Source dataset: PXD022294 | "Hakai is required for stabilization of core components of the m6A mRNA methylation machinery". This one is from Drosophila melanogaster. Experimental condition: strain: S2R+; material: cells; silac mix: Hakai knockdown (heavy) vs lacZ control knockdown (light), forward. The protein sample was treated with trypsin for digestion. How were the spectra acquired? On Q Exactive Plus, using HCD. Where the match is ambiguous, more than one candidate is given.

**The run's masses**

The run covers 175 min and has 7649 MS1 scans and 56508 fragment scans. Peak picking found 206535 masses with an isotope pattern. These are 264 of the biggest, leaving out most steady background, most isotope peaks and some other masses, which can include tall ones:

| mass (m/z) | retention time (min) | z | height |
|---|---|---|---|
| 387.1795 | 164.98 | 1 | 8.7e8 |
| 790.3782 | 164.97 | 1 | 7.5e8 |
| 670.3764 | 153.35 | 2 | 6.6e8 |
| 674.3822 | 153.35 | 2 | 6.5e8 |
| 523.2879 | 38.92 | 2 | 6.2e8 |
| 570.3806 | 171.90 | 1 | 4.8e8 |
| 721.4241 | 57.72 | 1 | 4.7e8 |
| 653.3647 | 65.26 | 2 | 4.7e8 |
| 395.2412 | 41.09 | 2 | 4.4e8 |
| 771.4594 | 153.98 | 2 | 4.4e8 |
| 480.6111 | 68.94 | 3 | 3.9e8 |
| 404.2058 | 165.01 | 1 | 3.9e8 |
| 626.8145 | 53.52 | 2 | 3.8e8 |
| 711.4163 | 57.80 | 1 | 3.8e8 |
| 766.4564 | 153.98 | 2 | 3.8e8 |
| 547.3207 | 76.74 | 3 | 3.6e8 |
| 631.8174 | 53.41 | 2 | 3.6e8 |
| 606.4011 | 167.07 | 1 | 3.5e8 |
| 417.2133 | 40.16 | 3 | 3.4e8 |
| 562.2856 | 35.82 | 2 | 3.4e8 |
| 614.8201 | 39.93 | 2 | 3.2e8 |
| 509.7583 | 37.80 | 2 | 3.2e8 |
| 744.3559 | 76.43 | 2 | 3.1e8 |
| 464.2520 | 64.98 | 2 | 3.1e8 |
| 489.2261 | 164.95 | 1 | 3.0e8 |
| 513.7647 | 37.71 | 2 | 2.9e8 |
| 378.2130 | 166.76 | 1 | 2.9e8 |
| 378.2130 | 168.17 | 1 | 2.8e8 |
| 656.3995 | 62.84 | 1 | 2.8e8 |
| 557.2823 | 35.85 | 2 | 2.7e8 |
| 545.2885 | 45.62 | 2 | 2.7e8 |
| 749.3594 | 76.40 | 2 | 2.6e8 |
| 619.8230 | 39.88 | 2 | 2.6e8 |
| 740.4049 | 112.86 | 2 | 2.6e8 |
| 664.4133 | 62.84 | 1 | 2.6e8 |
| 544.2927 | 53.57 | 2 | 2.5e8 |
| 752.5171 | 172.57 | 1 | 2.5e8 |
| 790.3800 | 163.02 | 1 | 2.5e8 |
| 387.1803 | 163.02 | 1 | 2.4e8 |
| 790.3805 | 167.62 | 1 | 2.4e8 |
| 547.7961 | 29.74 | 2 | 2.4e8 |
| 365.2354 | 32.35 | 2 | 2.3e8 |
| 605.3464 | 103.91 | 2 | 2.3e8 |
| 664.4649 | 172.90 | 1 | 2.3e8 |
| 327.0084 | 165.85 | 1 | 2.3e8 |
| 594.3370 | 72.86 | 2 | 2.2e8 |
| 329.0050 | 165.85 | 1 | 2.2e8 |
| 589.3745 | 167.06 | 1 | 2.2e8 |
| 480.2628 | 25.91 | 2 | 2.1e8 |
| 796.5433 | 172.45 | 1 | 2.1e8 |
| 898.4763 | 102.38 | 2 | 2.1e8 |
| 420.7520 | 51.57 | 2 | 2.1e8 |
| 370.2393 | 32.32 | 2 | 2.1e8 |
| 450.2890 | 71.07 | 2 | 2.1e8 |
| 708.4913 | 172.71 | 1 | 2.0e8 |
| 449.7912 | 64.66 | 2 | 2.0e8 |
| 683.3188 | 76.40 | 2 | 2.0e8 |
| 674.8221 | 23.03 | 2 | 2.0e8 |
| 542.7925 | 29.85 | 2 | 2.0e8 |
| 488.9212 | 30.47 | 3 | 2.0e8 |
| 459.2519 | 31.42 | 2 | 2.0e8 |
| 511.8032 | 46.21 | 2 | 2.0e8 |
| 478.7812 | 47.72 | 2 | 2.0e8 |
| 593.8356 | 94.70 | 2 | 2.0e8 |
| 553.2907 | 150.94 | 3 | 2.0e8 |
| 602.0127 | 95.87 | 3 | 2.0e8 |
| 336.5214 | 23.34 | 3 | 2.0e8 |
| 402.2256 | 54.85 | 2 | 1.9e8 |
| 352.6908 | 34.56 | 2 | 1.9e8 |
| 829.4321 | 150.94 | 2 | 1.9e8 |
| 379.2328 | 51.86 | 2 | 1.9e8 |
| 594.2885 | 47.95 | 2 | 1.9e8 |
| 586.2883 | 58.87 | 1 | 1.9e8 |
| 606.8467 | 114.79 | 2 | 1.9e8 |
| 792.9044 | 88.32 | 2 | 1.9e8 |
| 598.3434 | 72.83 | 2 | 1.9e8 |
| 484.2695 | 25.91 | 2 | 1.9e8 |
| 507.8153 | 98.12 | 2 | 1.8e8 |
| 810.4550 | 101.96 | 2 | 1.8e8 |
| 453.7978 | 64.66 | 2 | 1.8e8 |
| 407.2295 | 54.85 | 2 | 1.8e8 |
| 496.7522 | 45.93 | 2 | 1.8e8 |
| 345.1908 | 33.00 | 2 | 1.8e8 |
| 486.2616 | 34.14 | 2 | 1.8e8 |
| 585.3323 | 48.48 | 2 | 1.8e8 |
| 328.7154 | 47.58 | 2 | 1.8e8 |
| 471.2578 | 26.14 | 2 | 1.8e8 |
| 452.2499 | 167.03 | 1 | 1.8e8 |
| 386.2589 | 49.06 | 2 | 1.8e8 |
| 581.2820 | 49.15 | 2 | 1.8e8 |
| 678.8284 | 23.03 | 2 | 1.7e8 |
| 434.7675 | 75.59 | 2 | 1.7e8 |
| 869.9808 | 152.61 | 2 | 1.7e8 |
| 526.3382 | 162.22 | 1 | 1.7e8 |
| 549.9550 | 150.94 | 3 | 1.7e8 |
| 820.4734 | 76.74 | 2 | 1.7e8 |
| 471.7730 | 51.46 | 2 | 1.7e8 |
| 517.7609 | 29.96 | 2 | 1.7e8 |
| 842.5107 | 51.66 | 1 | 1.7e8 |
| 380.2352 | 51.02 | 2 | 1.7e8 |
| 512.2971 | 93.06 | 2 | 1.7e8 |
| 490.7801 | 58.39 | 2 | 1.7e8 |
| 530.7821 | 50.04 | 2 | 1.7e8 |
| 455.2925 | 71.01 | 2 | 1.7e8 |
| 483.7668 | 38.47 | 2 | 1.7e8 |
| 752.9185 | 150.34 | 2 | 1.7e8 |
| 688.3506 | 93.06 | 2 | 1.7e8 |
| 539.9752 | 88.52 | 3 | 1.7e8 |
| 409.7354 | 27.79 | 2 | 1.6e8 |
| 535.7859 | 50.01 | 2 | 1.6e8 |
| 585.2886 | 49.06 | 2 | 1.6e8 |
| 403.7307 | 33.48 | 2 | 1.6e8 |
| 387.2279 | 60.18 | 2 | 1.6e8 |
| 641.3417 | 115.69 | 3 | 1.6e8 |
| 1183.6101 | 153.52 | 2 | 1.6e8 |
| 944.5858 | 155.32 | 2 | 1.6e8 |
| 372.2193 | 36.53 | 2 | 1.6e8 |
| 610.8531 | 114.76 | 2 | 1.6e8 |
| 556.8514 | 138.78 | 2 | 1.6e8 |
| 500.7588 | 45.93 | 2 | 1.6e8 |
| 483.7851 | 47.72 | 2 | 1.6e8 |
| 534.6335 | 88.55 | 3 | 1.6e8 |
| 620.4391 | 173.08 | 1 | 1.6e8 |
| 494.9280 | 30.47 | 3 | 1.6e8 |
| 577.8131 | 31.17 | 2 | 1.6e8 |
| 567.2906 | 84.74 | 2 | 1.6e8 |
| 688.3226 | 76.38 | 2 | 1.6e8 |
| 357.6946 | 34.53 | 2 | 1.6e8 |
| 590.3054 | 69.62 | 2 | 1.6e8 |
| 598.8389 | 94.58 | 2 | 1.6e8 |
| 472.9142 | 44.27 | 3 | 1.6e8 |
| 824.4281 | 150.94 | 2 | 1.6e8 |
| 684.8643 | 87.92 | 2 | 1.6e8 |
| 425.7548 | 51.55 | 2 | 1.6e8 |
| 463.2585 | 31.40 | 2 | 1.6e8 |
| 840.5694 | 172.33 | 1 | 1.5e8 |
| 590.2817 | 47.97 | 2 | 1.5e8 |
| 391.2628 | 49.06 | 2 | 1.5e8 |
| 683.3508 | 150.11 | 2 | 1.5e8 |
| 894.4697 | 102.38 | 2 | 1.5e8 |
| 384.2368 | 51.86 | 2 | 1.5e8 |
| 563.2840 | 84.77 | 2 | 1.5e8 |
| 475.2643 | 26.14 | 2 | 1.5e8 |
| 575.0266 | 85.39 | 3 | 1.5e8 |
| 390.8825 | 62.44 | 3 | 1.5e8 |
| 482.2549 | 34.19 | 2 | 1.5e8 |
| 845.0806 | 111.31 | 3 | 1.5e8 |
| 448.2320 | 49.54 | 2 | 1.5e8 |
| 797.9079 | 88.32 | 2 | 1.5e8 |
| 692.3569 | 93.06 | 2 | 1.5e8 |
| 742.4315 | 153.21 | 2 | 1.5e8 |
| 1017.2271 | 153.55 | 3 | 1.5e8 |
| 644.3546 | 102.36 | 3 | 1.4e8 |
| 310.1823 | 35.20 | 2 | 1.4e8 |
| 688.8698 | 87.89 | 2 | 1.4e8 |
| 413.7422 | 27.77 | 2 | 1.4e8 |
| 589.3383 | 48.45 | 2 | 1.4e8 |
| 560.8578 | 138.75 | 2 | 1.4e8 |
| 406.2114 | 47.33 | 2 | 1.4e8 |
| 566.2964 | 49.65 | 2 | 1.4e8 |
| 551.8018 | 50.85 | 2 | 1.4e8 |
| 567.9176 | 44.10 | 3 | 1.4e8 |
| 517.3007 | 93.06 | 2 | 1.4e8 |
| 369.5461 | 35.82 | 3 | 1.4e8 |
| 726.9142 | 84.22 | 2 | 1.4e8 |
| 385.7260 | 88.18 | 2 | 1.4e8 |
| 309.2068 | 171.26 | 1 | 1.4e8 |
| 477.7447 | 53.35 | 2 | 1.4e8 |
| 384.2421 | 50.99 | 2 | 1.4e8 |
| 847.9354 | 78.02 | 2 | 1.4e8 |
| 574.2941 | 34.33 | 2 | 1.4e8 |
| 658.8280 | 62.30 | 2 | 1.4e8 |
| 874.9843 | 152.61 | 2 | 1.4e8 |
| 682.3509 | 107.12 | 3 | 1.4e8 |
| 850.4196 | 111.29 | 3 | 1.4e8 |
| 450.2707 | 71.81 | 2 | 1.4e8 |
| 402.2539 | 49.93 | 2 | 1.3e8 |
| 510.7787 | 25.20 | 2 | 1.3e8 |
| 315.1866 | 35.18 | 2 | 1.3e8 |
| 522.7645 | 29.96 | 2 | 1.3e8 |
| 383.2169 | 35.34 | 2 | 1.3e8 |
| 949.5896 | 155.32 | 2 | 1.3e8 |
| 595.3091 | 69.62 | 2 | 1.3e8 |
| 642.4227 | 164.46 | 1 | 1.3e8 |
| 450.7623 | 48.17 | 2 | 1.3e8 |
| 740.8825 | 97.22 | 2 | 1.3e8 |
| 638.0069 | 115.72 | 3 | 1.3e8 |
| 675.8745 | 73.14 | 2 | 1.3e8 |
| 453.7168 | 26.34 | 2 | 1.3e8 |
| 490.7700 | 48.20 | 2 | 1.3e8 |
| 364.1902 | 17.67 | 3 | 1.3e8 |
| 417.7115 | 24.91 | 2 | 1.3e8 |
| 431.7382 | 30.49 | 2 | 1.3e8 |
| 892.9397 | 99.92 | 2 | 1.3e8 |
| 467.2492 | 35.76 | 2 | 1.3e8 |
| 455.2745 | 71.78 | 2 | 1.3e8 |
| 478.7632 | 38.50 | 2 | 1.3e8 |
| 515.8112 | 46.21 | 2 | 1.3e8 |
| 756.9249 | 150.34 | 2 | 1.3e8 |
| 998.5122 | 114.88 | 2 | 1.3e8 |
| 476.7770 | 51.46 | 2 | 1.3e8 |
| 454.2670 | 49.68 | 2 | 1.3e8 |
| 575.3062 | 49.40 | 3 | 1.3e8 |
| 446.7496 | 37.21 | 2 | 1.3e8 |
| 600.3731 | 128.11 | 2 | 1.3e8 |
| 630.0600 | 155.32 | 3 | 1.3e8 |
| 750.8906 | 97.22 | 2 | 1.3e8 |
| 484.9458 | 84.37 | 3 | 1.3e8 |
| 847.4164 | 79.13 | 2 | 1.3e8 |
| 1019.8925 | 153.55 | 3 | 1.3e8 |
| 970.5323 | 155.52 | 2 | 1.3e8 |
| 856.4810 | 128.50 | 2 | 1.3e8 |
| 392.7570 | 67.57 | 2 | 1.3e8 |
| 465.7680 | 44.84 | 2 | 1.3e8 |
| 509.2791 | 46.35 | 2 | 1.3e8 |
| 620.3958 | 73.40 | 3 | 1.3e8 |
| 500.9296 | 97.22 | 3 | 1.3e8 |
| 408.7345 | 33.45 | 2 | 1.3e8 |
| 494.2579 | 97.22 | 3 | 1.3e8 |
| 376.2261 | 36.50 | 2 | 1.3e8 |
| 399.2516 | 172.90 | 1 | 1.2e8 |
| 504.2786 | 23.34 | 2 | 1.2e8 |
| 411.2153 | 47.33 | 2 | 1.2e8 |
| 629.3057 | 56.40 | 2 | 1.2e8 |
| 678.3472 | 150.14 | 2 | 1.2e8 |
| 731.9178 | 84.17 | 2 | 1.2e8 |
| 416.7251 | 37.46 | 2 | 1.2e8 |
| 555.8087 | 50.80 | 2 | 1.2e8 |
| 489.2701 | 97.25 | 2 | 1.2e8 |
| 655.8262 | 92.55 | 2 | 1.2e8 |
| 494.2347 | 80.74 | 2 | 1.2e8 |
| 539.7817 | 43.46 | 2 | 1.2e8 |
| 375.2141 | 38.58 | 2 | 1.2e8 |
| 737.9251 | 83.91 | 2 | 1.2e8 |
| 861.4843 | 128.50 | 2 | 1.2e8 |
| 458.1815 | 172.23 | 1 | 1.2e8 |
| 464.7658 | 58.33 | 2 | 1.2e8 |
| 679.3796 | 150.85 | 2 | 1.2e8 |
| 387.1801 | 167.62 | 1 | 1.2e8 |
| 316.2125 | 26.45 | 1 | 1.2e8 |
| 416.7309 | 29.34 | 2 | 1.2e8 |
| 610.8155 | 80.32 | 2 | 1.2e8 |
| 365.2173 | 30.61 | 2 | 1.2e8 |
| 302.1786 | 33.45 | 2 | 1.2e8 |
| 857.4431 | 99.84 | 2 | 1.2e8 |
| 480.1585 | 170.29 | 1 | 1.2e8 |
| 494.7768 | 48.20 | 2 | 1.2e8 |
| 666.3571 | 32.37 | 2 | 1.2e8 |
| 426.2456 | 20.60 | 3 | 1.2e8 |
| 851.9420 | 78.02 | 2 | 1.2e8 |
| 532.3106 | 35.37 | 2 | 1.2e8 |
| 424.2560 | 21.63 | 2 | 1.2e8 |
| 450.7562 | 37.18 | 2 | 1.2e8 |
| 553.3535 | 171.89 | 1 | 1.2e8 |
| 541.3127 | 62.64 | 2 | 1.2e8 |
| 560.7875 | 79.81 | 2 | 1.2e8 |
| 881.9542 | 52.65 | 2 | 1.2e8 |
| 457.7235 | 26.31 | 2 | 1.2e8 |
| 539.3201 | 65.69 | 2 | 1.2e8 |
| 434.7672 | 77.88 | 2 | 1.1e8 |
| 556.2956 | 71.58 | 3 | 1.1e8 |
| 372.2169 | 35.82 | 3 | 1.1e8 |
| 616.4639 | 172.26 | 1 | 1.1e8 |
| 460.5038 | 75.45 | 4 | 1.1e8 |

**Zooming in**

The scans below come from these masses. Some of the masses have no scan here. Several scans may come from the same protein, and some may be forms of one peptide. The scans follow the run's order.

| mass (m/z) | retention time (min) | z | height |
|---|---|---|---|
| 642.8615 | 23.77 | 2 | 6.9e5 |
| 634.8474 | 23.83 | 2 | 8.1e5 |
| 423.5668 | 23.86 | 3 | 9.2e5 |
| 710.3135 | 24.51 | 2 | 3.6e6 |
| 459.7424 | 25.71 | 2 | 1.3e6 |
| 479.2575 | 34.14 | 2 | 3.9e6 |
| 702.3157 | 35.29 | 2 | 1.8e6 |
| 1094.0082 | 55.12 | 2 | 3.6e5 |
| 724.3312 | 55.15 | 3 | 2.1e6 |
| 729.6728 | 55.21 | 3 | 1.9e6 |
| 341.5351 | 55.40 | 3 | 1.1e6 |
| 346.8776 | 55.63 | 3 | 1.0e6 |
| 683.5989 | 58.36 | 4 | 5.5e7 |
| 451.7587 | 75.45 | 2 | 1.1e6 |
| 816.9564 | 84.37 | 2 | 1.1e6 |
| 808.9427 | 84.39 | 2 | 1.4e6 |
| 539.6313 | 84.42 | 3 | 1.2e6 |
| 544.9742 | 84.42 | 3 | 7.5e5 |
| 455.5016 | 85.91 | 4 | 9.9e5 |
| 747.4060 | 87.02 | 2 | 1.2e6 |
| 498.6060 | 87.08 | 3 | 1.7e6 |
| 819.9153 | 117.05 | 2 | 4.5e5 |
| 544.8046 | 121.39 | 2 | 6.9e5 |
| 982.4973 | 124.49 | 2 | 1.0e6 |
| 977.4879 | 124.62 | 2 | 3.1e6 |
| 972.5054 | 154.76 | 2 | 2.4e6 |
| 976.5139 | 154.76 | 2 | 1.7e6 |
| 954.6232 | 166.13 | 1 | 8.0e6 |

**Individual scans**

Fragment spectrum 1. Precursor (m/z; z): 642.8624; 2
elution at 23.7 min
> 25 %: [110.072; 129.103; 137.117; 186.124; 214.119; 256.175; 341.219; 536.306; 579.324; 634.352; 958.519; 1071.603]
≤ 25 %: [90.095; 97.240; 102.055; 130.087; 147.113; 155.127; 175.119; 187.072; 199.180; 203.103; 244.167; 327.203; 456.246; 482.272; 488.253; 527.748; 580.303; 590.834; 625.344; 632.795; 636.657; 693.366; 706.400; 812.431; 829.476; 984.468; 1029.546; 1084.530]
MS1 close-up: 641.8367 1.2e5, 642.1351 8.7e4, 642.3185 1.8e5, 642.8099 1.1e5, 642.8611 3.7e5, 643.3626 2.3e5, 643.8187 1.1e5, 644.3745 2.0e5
Suggested sequence: NVLEK(+8)NPPETK(+8)
Confidence in the match: 99%
From: Carnitine O-Acetyl-Transferase, isoform A (CRAT, Q9VI16)
Matched peaks: 102.055 [imm. E], 137.117 [y1-H2O], 155.127 [y1], 186.124 [a2], 214.119 [b2], 256.175 [y2], 327.203 [b3], 456.246 [b4], 482.272 [y4], 536.306 [y9(2+)], 579.324 [y5], 634.352 [precursor-NH3(2+)], 693.366 [y6], 706.400 [b6], 829.476 [y7], 958.519 [y8], 1029.546 [b9], 1071.603 [y9]

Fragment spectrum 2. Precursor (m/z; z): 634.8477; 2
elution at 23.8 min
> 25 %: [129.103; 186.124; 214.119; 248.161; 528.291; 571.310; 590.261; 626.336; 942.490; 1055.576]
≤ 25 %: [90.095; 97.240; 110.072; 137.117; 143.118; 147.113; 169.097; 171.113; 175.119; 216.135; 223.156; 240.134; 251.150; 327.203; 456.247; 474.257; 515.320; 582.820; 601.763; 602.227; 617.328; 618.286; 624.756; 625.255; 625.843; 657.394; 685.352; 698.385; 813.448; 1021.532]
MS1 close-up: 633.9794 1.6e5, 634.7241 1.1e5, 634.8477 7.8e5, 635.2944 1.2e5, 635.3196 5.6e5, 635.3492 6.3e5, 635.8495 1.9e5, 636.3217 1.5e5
Compared with scan 1, this peptide measures about 16.03 Da lighter. Shared peaks include that scan's b2, b3 and b4. Shifted by that mass, divided by the ion's charge: that scan's y7 to 813.448, y8 to 942.490, y9 to 1055.576, y9(2+) to 528.291.
Suggested sequence: NVLEKNPPETK
Confidence in the match: 99%
From: Carnitine O-Acetyl-Transferase, isoform A (CRAT, Q9VI16)
Matched peaks: 129.103 [y1-H2O], 147.113 [y1], 186.124 [a2], 214.119 [b2], 248.161 [y2], 327.203 [b3], 456.247 [b4], 474.257 [y4], 528.291 [y9(2+)], 571.310 [y5], 625.843 [precursor-H2O(2+)], 626.336 [precursor-NH3(2+)], 685.352 [y6], 698.385 [b6], 813.448 [y7], 942.490 [y8], 1021.532 [b9], 1055.576 [y9]

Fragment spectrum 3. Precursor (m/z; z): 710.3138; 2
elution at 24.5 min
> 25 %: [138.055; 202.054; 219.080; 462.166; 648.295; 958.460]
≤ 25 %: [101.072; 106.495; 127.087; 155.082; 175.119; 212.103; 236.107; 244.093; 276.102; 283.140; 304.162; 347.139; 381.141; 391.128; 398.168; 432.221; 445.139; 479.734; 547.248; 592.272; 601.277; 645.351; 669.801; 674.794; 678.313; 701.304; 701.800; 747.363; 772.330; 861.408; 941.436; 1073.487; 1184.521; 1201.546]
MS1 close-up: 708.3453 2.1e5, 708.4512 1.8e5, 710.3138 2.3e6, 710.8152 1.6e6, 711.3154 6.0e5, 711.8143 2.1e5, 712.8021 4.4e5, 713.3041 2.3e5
Suggested sequence: AM(ox)QDPNVTDQER
Confidence in the match: 99%
From: Carnitine O-Acetyl-Transferase, isoform A (CRAT, Q9VI16)
Matched peaks: 101.072 [imm. Q], 155.082 [b2-CH4SO], 175.119 [y1], 212.103 [internal PN], 219.080 [b2], 244.093 [internal QD], 276.102 [internal M(ox)Q], 283.140 [b3-CH4SO], 304.162 [y2], 347.139 [b3], 391.128 [internal M(ox)QD], 398.168 [b4-CH4SO], 432.221 [y3], 445.139 [b4-NH3], 462.166 [b4], 479.734 [y8(2+)], 547.248 [y4], 592.272 [y10-H2O(2+)], 601.277 [y10(2+)], 648.295 [y5], 674.794 [y11(2+)], 678.313 [precursor-CH4SO(2+)], 701.304 [precursor-H2O(2+)], 701.800 [precursor-NH3(2+)], 747.363 [y6], 772.330 [b7], 861.408 [y7], 941.436 [y8-NH3], 958.460 [y8], 1073.487 [y9], 1184.521 [y10-NH3], 1201.546 [y10]

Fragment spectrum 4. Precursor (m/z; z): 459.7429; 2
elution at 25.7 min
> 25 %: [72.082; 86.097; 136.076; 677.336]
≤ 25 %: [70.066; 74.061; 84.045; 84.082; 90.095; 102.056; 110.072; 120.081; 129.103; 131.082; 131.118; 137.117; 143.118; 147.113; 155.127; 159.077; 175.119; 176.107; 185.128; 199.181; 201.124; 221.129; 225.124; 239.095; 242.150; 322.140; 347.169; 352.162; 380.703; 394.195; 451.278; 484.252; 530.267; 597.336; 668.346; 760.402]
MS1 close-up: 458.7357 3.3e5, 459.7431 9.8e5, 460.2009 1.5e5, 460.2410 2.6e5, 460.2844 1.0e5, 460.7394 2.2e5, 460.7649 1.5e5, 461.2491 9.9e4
Suggested sequence: IQFSSSNK(+8)
Confidence in the match: 55%
From: Carnitine O-Acetyl-Transferase, isoform A (CRAT, Q9VI16), if the peptide is right
Matched peaks: 84.045 [imm. Q-NH3], 86.097 [imm. L/I], 120.081 [imm. F], 137.117 [y1-H2O], 155.127 [y1], 225.124 [b2-NH3], 242.150 [b2], 322.140 [internal FSS], 394.195 [y7-H2O(2+)], 530.267 [y5], 677.336 [y6]

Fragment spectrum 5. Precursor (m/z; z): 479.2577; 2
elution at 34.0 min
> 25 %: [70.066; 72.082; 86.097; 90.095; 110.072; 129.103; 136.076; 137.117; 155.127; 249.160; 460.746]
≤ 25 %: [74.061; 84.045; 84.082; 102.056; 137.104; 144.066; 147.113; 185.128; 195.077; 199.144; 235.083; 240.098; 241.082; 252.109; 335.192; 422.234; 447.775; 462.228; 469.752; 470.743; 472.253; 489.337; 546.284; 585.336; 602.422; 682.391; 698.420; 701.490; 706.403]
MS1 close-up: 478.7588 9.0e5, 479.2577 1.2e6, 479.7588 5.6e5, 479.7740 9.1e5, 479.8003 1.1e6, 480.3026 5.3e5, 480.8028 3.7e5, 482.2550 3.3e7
Suggested sequence: NHFYQLK(+8)
Confidence in the match: 45%
From: Carnitine O-Acetyl-Transferase, isoform A (CRAT, Q9VI16), if the peptide is right
Matched peaks: 84.045 [imm. Q-NH3], 86.097 [imm. L/I], 110.072 [imm. H], 136.076 [imm. Y], 137.117 [y1-H2O], 155.127 [y1], 235.083 [b2-NH3], 252.109 [b2], 422.234 [y6(2+)], 470.743 [precursor-NH3(2+)], 706.403 [y5]

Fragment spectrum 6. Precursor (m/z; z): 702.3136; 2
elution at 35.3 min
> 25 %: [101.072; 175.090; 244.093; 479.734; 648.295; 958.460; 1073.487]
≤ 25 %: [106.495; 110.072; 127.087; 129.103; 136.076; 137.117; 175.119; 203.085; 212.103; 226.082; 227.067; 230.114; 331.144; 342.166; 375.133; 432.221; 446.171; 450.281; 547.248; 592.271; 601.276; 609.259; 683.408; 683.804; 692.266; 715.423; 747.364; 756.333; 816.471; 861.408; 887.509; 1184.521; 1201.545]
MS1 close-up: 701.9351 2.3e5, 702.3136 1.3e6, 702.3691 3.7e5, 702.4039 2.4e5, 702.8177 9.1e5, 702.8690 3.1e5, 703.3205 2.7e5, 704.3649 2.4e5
Relative to scan 3, the neutral mass is about 16.00 Da lighter. Shared peaks include that scan's y5, y6, y7, y8, y8(2+), y9, y10 and y10(2+). Moved by the same mass: that scan's b2 to 203.085, b3 to 331.144, b4 to 446.171, b7 to 756.333.
Suggested sequence: AMQDPNVTDQER
Confidence in the match: 99%
From: Carnitine O-Acetyl-Transferase, isoform A (CRAT, Q9VI16)
Matched peaks: 101.072 [imm. Q], 175.090 [a2], 175.119 [y1], 203.085 [b2], 212.103 [internal PN], 244.093 [internal QD], 331.144 [b3], 375.133 [internal MQD], 432.221 [y3], 446.171 [b4], 479.734 [y8(2+)], 547.248 [y4], 592.271 [y10-H2O(2+)], 601.276 [y10(2+)], 648.295 [y5], 747.364 [y6], 756.333 [b7], 861.408 [y7], 958.460 [y8], 1073.487 [y9], 1184.521 [y10-NH3], 1201.545 [y10]

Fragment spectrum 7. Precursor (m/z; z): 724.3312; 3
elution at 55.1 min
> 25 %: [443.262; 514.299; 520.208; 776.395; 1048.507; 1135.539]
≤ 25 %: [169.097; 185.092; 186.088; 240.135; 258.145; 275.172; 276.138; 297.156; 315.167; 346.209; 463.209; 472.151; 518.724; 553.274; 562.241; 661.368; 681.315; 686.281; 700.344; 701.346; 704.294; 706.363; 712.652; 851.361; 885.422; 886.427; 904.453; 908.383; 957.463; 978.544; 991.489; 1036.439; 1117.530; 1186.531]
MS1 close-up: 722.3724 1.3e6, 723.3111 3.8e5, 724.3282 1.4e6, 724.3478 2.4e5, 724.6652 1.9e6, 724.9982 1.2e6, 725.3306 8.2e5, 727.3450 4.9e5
Suggested sequence: M(ox)KEDPSFGQSGSQDFAPAQK
Confidence in the match: 99%
From: Carnitine O-Acetyl-Transferase, isoform A (CRAT, Q9VI16)
Matched peaks: 169.097 [internal AP], 185.092 [internal PS], 186.088 [internal GQ], 240.135 [internal APA], 258.145 [y2-NH3], 275.172 [y2], 276.138 [b2], 297.156 [internal PAQ], 346.209 [y3], 443.262 [y4], 514.299 [y5], 518.724 [b9(2+)], 520.208 [b4], 562.241 [b10(2+)], 661.368 [y6], 686.281 [b6-H2O], 704.294 [b6], 776.395 [y7], 851.361 [b7], 904.453 [y8], 908.383 [b8], 991.489 [y9], 1036.439 [b9], 1048.507 [y10], 1117.530 [y11-H2O], 1135.539 [y11]

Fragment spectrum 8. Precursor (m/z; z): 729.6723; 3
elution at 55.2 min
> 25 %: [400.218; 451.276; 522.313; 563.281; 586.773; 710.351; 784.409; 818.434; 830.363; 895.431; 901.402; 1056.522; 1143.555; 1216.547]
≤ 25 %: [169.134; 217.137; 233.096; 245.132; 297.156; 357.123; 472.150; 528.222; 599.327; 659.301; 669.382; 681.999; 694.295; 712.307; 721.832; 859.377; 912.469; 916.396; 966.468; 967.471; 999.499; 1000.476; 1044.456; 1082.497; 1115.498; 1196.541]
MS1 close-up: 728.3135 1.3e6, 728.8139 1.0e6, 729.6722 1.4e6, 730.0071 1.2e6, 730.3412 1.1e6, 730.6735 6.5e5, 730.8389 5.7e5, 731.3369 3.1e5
Suggested sequence: M(ox)K(+8)EDPSFGQSGSQDFAPAQK(+8)
Confidence in the match: 99%
From: Carnitine O-Acetyl-Transferase, isoform A (CRAT, Q9VI16)
Matched peaks: 297.156 [internal PAQ], 451.276 [y4], 522.313 [y5], 528.222 [b4], 669.382 [y6], 694.295 [b6-H2O], 712.307 [b6], 784.409 [y7], 859.377 [b7], 912.469 [y8], 916.396 [b8], 999.499 [y9], 1044.456 [b9], 1056.522 [y10], 1143.555 [y11]

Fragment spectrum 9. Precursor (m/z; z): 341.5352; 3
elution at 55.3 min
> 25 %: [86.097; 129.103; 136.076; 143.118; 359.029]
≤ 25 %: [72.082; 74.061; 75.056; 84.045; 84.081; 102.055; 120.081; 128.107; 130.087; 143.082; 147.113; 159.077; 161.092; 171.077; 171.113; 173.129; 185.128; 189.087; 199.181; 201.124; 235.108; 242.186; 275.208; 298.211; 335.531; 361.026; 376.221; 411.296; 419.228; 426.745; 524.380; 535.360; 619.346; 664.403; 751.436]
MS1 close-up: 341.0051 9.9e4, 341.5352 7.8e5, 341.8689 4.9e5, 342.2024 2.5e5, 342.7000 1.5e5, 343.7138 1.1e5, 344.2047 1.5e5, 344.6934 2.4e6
Suggested sequence: GITSEFLKK
Confidence in the match: 99%
From: Carnitine O-Acetyl-Transferase, isoform A (CRAT, Q9VI16)
Matched peaks: 74.061 [y1(2+)], 84.045 [imm. E-H2O], 84.081 [imm. K-NH3], 86.097 [imm. L/I], 102.055 [imm. E], 120.081 [imm. F], 129.103 [y1-H2O], 130.087 [y1-NH3], 143.118 [a2], 147.113 [y1], 161.092 [internal TS-CO], 171.077 [internal TS-H2O], 171.113 [b2], 189.087 [internal TS], 242.186 [internal LK], 275.208 [y2], 335.531 [precursor-H2O(3+)], 376.221 [y6(2+)], 426.745 [y7(2+)], 535.360 [y4], 664.403 [y5], 751.436 [y6]

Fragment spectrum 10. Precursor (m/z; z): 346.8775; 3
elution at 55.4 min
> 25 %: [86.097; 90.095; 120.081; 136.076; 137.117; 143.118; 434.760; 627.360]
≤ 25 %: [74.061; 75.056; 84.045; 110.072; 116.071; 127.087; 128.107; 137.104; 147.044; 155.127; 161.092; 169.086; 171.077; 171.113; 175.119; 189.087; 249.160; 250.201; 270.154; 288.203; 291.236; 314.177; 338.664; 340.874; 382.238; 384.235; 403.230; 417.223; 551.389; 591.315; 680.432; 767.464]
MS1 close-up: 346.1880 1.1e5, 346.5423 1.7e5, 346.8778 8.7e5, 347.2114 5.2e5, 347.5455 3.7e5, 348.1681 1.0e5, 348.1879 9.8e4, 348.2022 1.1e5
Compared with scan 9, this peptide measures about 16.03 Da heavier. The peaks in common include scan 9's b2. Shifted by that mass, divided by the ion's charge: that scan's y2 to 291.236, y4 to 551.389, y5 to 680.432, y6 to 767.464, y6(2+) to 384.235.
Suggested sequence: GITSEFLK(+8)K(+8)
Confidence in the match: 99%
From: Carnitine O-Acetyl-Transferase, isoform A (CRAT, Q9VI16)
Matched peaks: 74.061 [imm. T], 84.045 [imm. E-H2O], 86.097 [imm. L/I], 120.081 [imm. F], 137.117 [y1-H2O], 143.118 [a2], 155.127 [y1], 161.092 [internal TS-CO], 171.077 [internal TS-H2O], 171.113 [b2], 189.087 [internal TS], 250.201 [internal LK(+8)], 291.236 [y2], 340.874 [precursor-H2O(3+)], 384.235 [y6(2+)], 434.760 [y7(2+)], 551.389 [y4], 680.432 [y5], 767.464 [y6]

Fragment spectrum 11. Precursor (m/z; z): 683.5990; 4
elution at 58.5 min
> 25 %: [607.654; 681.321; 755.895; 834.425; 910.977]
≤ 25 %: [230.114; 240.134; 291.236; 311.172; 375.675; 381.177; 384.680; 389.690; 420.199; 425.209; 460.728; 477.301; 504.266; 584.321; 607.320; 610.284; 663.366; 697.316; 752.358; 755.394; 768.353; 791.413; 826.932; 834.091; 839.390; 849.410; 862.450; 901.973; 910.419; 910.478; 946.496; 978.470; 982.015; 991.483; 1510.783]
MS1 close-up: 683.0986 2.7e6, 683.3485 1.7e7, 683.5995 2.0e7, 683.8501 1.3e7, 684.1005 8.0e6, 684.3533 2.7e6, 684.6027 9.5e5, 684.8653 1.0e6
Suggested sequence: not identified

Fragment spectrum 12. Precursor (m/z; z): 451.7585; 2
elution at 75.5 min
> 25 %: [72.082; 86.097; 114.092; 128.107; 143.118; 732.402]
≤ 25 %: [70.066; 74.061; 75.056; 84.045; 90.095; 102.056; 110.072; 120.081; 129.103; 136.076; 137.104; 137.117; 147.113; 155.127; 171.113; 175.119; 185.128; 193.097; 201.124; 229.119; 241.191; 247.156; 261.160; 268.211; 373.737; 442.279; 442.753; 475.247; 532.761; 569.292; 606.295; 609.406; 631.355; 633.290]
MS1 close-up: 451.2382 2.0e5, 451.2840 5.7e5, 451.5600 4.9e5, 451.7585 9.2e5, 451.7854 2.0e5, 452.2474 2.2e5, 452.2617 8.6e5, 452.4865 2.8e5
Relative to scan 10, this peptide measures about 136.11 Da lighter. Shared peaks include that scan's b2 and y1. Moved by the same mass: that scan's y6 to 631.355 (y5 here).
Suggested sequence: GITSEFLK(+8)
Confidence in the match: 98%
From: Carnitine O-Acetyl-Transferase, isoform A (CRAT, Q9VI16)
Matched peaks: 74.061 [imm. T], 84.045 [imm. E-H2O], 86.097 [imm. L/I], 102.056 [imm. E], 120.081 [imm. F], 137.117 [y1-H2O], 143.118 [a2], 155.127 [y1], 171.113 [b2], 261.160 [internal FL], 268.211 [y2], 442.753 [precursor-H2O(2+)], 631.355 [y5], 732.402 [y6]

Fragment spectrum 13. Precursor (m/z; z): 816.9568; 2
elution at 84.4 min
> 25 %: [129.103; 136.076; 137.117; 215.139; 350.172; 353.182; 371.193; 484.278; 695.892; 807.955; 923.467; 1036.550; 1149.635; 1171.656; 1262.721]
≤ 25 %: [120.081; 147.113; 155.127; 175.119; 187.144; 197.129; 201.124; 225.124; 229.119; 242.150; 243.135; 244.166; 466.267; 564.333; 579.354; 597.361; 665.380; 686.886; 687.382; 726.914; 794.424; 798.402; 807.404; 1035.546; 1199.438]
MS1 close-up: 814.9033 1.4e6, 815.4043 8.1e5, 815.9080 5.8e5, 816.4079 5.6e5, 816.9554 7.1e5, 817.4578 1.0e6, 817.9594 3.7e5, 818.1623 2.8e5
Suggested sequence: ELQLLLEETGSK(+8)EK(+8)
Confidence in the match: 99%
From: Carnitine O-Acetyl-Transferase, isoform A (CRAT, Q9VI16)
Matched peaks: 137.117 [y1-H2O], 155.127 [y1], 215.139 [a2], 225.124 [b2-H2O], 242.150 [internal LQ], 243.135 [b2], 353.182 [b3-H2O], 371.193 [b3], 466.267 [b4-H2O], 484.278 [b4], 564.333 [y5], 579.354 [b5-H2O], 597.361 [b5], 665.380 [y6], 686.886 [y12-H2O(2+)], 687.382 [y12-NH3(2+)], 695.892 [y12(2+)], 794.424 [y7], 807.955 [precursor-H2O(2+)], 923.467 [y8], 1036.550 [y9], 1149.635 [y10], 1262.721 [y11]

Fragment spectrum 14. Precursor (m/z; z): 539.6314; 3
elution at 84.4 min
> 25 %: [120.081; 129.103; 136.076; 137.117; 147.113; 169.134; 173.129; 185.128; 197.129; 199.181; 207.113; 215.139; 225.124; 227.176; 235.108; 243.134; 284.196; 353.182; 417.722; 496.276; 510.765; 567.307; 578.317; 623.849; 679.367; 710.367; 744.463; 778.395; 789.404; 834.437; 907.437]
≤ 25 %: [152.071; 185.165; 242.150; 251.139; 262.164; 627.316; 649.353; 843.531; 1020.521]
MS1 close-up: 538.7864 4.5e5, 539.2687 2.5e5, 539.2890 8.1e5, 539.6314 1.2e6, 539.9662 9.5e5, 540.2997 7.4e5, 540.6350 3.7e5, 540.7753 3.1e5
Against scan 13, this peptide measures about 16.03 Da lighter. The peaks in common include scan 13's b2. Moved by the same mass: that scan's y6 to 649.353, y7 to 778.395, y8 to 907.437, y9 to 1020.521.
Suggested sequence: ELQLLLEETGSKEK
Confidence in the match: 99%
From: Carnitine O-Acetyl-Transferase, isoform A (CRAT, Q9VI16)
Matched peaks: 129.103 [y1-H2O], 147.113 [y1], 215.139 [a2], 225.124 [b2-H2O], 243.134 [b2], 353.182 [b3-H2O], 510.765 [y9(2+)], 567.307 [y10(2+)], 623.849 [y11(2+)], 649.353 [y6], 679.367 [y12-NH3(2+)], 778.395 [y7], 907.437 [y8], 1020.521 [y9]

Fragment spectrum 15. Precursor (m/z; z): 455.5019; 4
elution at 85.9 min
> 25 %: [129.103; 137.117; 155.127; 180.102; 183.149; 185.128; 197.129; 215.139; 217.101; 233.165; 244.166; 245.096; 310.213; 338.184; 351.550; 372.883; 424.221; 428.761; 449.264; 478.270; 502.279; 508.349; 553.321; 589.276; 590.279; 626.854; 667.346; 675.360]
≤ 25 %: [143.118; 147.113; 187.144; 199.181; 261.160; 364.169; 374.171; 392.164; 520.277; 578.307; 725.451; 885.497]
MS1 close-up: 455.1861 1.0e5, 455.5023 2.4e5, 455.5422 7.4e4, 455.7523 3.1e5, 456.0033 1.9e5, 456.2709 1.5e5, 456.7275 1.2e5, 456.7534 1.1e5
Suggested sequence: LM(ox)ALEHSK(+8)PIPEFFK(+8)
Confidence in the match: 85%
From: Carnitine O-Acetyl-Transferase, isoform A (CRAT, Q9VI16)
Matched peaks: 137.117 [y1-H2O], 155.127 [y1], 197.129 [b2-CH4SO], 338.184 [y5(2+)], 449.264 [y3], 578.307 [y4], 675.360 [y5], 885.497 [y7]

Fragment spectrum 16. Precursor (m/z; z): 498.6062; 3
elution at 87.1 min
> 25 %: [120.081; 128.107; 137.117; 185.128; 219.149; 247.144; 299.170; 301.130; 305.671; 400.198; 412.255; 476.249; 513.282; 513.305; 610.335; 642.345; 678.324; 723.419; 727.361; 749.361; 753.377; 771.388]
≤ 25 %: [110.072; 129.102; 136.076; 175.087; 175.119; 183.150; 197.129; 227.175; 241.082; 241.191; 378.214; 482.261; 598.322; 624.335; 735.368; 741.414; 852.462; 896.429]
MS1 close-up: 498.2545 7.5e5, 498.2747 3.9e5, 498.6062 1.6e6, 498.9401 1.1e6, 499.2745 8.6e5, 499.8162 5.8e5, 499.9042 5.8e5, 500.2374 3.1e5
Suggested sequence: YHVLPLEETLNR(+10)
Confidence in the match: 99%
From: Carnitine O-Acetyl-Transferase, isoform A (CRAT, Q9VI16)
Matched peaks: 110.072 [imm. H], 136.076 [imm. Y], 185.128 [y1], 299.170 [y2], 301.130 [b2], 305.671 [b5(2+)], 400.198 [b3], 412.255 [y3], 482.261 [y8-H2O(2+)], 513.282 [b4], 513.305 [y4], 598.322 [b10(2+)], 610.335 [b5], 624.335 [y5-H2O], 642.345 [y5], 723.419 [b6], 753.377 [y6-H2O], 771.388 [y6], 852.462 [b7]

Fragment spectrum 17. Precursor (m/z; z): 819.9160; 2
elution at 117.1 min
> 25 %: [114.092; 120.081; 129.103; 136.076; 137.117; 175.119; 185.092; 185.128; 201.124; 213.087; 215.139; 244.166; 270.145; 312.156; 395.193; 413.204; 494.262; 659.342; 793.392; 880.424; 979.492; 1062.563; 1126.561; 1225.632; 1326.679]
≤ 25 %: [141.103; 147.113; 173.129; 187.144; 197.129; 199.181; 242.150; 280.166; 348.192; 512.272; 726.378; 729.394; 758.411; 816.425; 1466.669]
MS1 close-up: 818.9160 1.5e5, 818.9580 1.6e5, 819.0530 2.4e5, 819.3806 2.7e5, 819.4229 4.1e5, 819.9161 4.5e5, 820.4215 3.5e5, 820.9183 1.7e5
Suggested sequence: DPVTVFVSPGM(ox)TFPK picked at isotope +1
Confidence in the match: 95%
From: Carnitine O-Acetyl-Transferase, isoform A (CRAT, Q9VI16)
Matched peaks: 120.081 [imm. F], 129.103 [y1-H2O], 147.113 [y1], 173.129 [internal VT-CO], 185.092 [a2], 197.129 [internal PV], 201.124 [internal VT], 213.087 [b2], 244.166 [y2], 312.156 [b3], 348.192 [internal TVF], 395.193 [b4-H2O], 413.204 [b4], 494.262 [b5-H2O], 512.272 [b5], 659.342 [b6], 729.394 [y7-CH4SO], 758.411 [b7], 793.392 [y7], 816.425 [y8-CH4SO], 880.424 [y8], 979.492 [y9], 1062.563 [y10-CH4SO], 1126.561 [y10], 1225.632 [y11], 1326.679 [y12]

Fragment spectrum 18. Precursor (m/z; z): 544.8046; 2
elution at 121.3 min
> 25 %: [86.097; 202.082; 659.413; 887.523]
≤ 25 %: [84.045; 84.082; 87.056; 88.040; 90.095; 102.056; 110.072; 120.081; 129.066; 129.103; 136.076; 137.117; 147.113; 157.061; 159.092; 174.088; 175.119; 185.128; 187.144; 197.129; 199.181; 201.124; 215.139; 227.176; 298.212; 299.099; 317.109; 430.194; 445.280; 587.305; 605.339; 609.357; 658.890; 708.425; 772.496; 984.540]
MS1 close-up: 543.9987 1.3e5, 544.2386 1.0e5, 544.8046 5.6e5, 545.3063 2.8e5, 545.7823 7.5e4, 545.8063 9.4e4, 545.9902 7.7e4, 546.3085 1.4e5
Suggested sequence: unassigned

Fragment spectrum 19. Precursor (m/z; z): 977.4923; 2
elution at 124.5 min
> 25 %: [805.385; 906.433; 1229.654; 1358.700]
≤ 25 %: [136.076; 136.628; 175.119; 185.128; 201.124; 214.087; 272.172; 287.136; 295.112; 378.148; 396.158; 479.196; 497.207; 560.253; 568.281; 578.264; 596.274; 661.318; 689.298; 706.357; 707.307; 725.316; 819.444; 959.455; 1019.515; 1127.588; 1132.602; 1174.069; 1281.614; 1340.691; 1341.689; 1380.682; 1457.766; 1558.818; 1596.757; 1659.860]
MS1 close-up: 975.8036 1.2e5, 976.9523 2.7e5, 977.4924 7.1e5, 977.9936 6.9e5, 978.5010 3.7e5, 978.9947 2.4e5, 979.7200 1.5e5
Suggested sequence: FM(ox)TTVEPLLTPEEFQR
Confidence in the match: 99%
From: Carnitine O-Acetyl-Transferase, isoform A (CRAT, Q9VI16)
Matched peaks: 175.119 [y1], 201.124 [internal TV], 295.112 [b2], 378.148 [b3-H2O], 396.158 [b3], 479.196 [b4-H2O], 497.207 [b4], 568.281 [a5], 578.264 [b5-H2O], 596.274 [b5], 661.318 [b6-CH4SO], 707.307 [b6-H2O], 725.316 [b6], 805.385 [y6], 906.433 [y7], 1019.515 [y8], 1132.602 [y9], 1229.654 [y10], 1340.691 [y11-H2O], 1341.689 [y11-H2O+i], 1358.700 [y11], 1457.766 [y12], 1558.818 [y13], 1659.860 [y14]

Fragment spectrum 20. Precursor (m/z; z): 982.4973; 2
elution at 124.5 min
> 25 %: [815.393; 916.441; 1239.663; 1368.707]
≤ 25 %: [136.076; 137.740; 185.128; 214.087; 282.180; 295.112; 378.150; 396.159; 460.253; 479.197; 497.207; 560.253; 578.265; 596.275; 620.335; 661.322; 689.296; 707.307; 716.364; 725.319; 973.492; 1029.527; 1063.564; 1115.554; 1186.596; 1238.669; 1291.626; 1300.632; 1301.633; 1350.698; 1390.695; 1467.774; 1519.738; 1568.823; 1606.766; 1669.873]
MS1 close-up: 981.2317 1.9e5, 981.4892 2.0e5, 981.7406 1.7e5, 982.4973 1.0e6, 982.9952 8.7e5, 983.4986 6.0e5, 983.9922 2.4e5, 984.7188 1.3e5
Compared with scan 19, the neutral mass is about 10.01 Da heavier. Recurring here: that scan's b2, b3, b4, b5 and b6. Moved by the same mass: scan 19's y1 to 185.128, y6 to 815.393, y7 to 916.441, y8 to 1029.527, y10 to 1239.663.
Suggested sequence: FM(ox)TTVEPLLTPEEFQR(+10)
Confidence in the match: 90%
From: Carnitine O-Acetyl-Transferase, isoform A (CRAT, Q9VI16)
Matched peaks: 185.128 [y1], 295.112 [b2], 378.150 [b3-H2O], 396.159 [b3], 460.253 [y3], 479.197 [b4-H2O], 497.207 [b4], 578.265 [b5-H2O], 596.275 [b5], 620.335 [y10(2+)], 661.322 [b6-CH4SO], 707.307 [b6-H2O], 725.319 [b6], 815.393 [y6], 916.441 [y7], 973.492 [precursor-H2O(2+)], 1029.527 [y8], 1239.663 [y10], 1350.698 [y11-H2O], 1368.707 [y11], 1467.774 [y12], 1568.823 [y13], 1669.873 [y14]

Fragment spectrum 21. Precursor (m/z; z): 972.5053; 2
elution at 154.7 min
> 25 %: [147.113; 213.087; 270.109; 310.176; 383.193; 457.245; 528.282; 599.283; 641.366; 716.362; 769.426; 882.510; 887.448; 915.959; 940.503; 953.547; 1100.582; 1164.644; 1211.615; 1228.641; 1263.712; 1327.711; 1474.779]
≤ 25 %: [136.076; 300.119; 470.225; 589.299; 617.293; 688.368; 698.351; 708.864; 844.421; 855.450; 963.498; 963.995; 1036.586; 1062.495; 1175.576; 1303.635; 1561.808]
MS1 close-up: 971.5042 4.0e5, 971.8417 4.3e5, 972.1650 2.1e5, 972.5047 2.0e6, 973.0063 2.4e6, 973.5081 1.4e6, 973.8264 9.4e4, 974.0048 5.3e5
Suggested sequence: LGPDSFVQM(ox)ALQLAFYK
Confidence in the match: 99%
From: Carnitine O-Acetyl-Transferase, isoform A (CRAT, Q9VI16)
Matched peaks: 136.076 [imm. Y], 147.113 [y1], 213.087 [internal PD], 270.109 [internal GPD], 300.119 [internal PDS], 310.176 [y2], 383.193 [b4], 457.245 [y3], 470.225 [b5], 528.282 [y4], 589.299 [a6], 599.283 [b6-H2O], 617.293 [b6], 641.366 [y5], 688.368 [a7], 698.351 [b7-H2O], 716.362 [b7], 769.426 [y6], 844.421 [b8], 855.450 [y15-CH4SO(2+)], 882.510 [y7], 887.448 [y15(2+)], 915.959 [y16(2+)], 940.503 [precursor-CH4SO(2+)], 953.547 [y8], 963.498 [precursor-H2O(2+)], 963.995 [precursor-NH3(2+)], 1036.586 [y9-CH4SO], 1062.495 [b10], 1100.582 [y9], 1164.644 [y10-CH4SO], 1175.576 [b11], 1211.615 [y10-NH3], 1228.641 [y10], 1263.712 [y11-CH4SO], 1303.635 [b12], 1327.711 [y11], 1474.779 [y12], 1561.808 [y13]

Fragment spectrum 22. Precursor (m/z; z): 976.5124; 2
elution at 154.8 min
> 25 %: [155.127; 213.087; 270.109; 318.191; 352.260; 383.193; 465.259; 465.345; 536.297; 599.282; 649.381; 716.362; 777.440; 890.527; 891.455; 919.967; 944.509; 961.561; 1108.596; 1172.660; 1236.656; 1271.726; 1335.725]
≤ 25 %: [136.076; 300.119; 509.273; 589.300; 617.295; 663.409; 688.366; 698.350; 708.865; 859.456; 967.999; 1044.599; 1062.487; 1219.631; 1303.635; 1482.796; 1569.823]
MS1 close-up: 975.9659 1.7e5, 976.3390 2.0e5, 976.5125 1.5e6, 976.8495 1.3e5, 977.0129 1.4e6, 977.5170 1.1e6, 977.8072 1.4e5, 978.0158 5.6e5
Compared with scan 21, this peptide measures about 8.01 Da heavier. Recurring here: scan 21's b4, b6, b7, b10 and b12. Moved by the same mass: that scan's y1 to 155.127, y2 to 318.191, y3 to 465.259, y4 to 536.297, y5 to 649.381.
Suggested sequence: LGPDSFVQM(ox)ALQLAFYK(+8)
Confidence in the match: 99%
From: Carnitine O-Acetyl-Transferase, isoform A (CRAT, Q9VI16)
Matched peaks: 136.076 [imm. Y], 155.127 [y1], 213.087 [internal PD], 270.109 [internal GPD], 300.119 [internal PDS], 318.191 [y2], 383.193 [b4], 465.259 [y3], 536.297 [y4], 589.300 [a6], 599.282 [b6-H2O], 617.295 [b6], 649.381 [y5], 688.366 [a7], 698.350 [b7-H2O], 716.362 [b7], 777.440 [y6], 859.456 [y15-CH4SO(2+)], 890.527 [y7], 891.455 [y15(2+)], 919.967 [y16(2+)], 944.509 [precursor-CH4SO(2+)], 961.561 [y8], 967.999 [precursor-NH3(2+)], 1044.599 [y9-CH4SO], 1062.487 [b10], 1108.596 [y9], 1172.660 [y10-CH4SO], 1219.631 [y10-NH3], 1236.656 [y10], 1271.726 [y11-CH4SO], 1303.635 [b12], 1335.725 [y11], 1482.796 [y12], 1569.823 [y13]

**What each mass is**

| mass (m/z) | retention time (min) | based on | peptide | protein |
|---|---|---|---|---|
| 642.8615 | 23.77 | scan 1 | NVLEK(+8)NPPETK(+8) | CRAT |
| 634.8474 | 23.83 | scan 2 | NVLEKNPPETK | CRAT |
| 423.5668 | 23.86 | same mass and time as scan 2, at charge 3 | NVLEKNPPETK | CRAT |
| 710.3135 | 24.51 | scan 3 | AM(ox)QDPNVTDQER | CRAT |
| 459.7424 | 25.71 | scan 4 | IQFSSSNK(+8) (uncertain) | CRAT, if the peptide is right |
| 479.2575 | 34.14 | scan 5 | NHFYQLK(+8) (only a guess) | CRAT, if the peptide is right |
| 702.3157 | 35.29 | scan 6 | AMQDPNVTDQER | CRAT |
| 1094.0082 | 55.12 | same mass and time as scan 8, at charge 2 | M(ox)K(+8)EDPSFGQSGSQDFAPAQK(+8) | CRAT |
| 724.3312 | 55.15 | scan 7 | M(ox)KEDPSFGQSGSQDFAPAQK | CRAT |
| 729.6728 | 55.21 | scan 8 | M(ox)K(+8)EDPSFGQSGSQDFAPAQK(+8) | CRAT |
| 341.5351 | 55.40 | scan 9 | GITSEFLKK | CRAT |
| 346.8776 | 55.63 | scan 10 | GITSEFLK(+8)K(+8) | CRAT |
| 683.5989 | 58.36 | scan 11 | not assigned | - |
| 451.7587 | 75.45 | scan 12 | GITSEFLK(+8) | CRAT |
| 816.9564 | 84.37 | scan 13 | ELQLLLEETGSK(+8)EK(+8) | CRAT |
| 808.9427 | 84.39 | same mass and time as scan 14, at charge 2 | ELQLLLEETGSKEK | CRAT |
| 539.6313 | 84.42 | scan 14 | ELQLLLEETGSKEK | CRAT |
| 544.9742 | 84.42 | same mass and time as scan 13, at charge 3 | ELQLLLEETGSK(+8)EK(+8) | CRAT |
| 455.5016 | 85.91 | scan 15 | LM(ox)ALEHSK(+8)PIPEFFK(+8) | CRAT |
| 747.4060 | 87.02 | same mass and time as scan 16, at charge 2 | YHVLPLEETLNR(+10) | CRAT |
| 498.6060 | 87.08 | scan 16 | YHVLPLEETLNR(+10) | CRAT |
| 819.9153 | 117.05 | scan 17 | DPVTVFVSPGM(ox)TFPK picked at isotope +1 | CRAT |
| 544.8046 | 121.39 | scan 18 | not assigned | - |
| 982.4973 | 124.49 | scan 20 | FM(ox)TTVEPLLTPEEFQR(+10) | CRAT |
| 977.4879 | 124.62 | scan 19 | FM(ox)TTVEPLLTPEEFQR | CRAT |
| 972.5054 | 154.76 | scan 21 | LGPDSFVQM(ox)ALQLAFYK | CRAT |
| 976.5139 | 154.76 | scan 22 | LGPDSFVQM(ox)ALQLAFYK(+8) | CRAT |
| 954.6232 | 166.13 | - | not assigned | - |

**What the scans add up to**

- Scans 1, 2, 3, 6, 7, 8, 9, 10, 12, 13, 14, 15, 16, 17, 19, 20, 21 and 22: 11 peptides of Carnitine O-Acetyl-Transferase, isoform A (CRAT, Q9VI16). These scans cover residues 77-104, 107-115, 119-132, 149-163, 393-412, 460-476, 514-525, 558-572 and 649-659 of its 662 residues. Scans 4 and 5 may belong here too.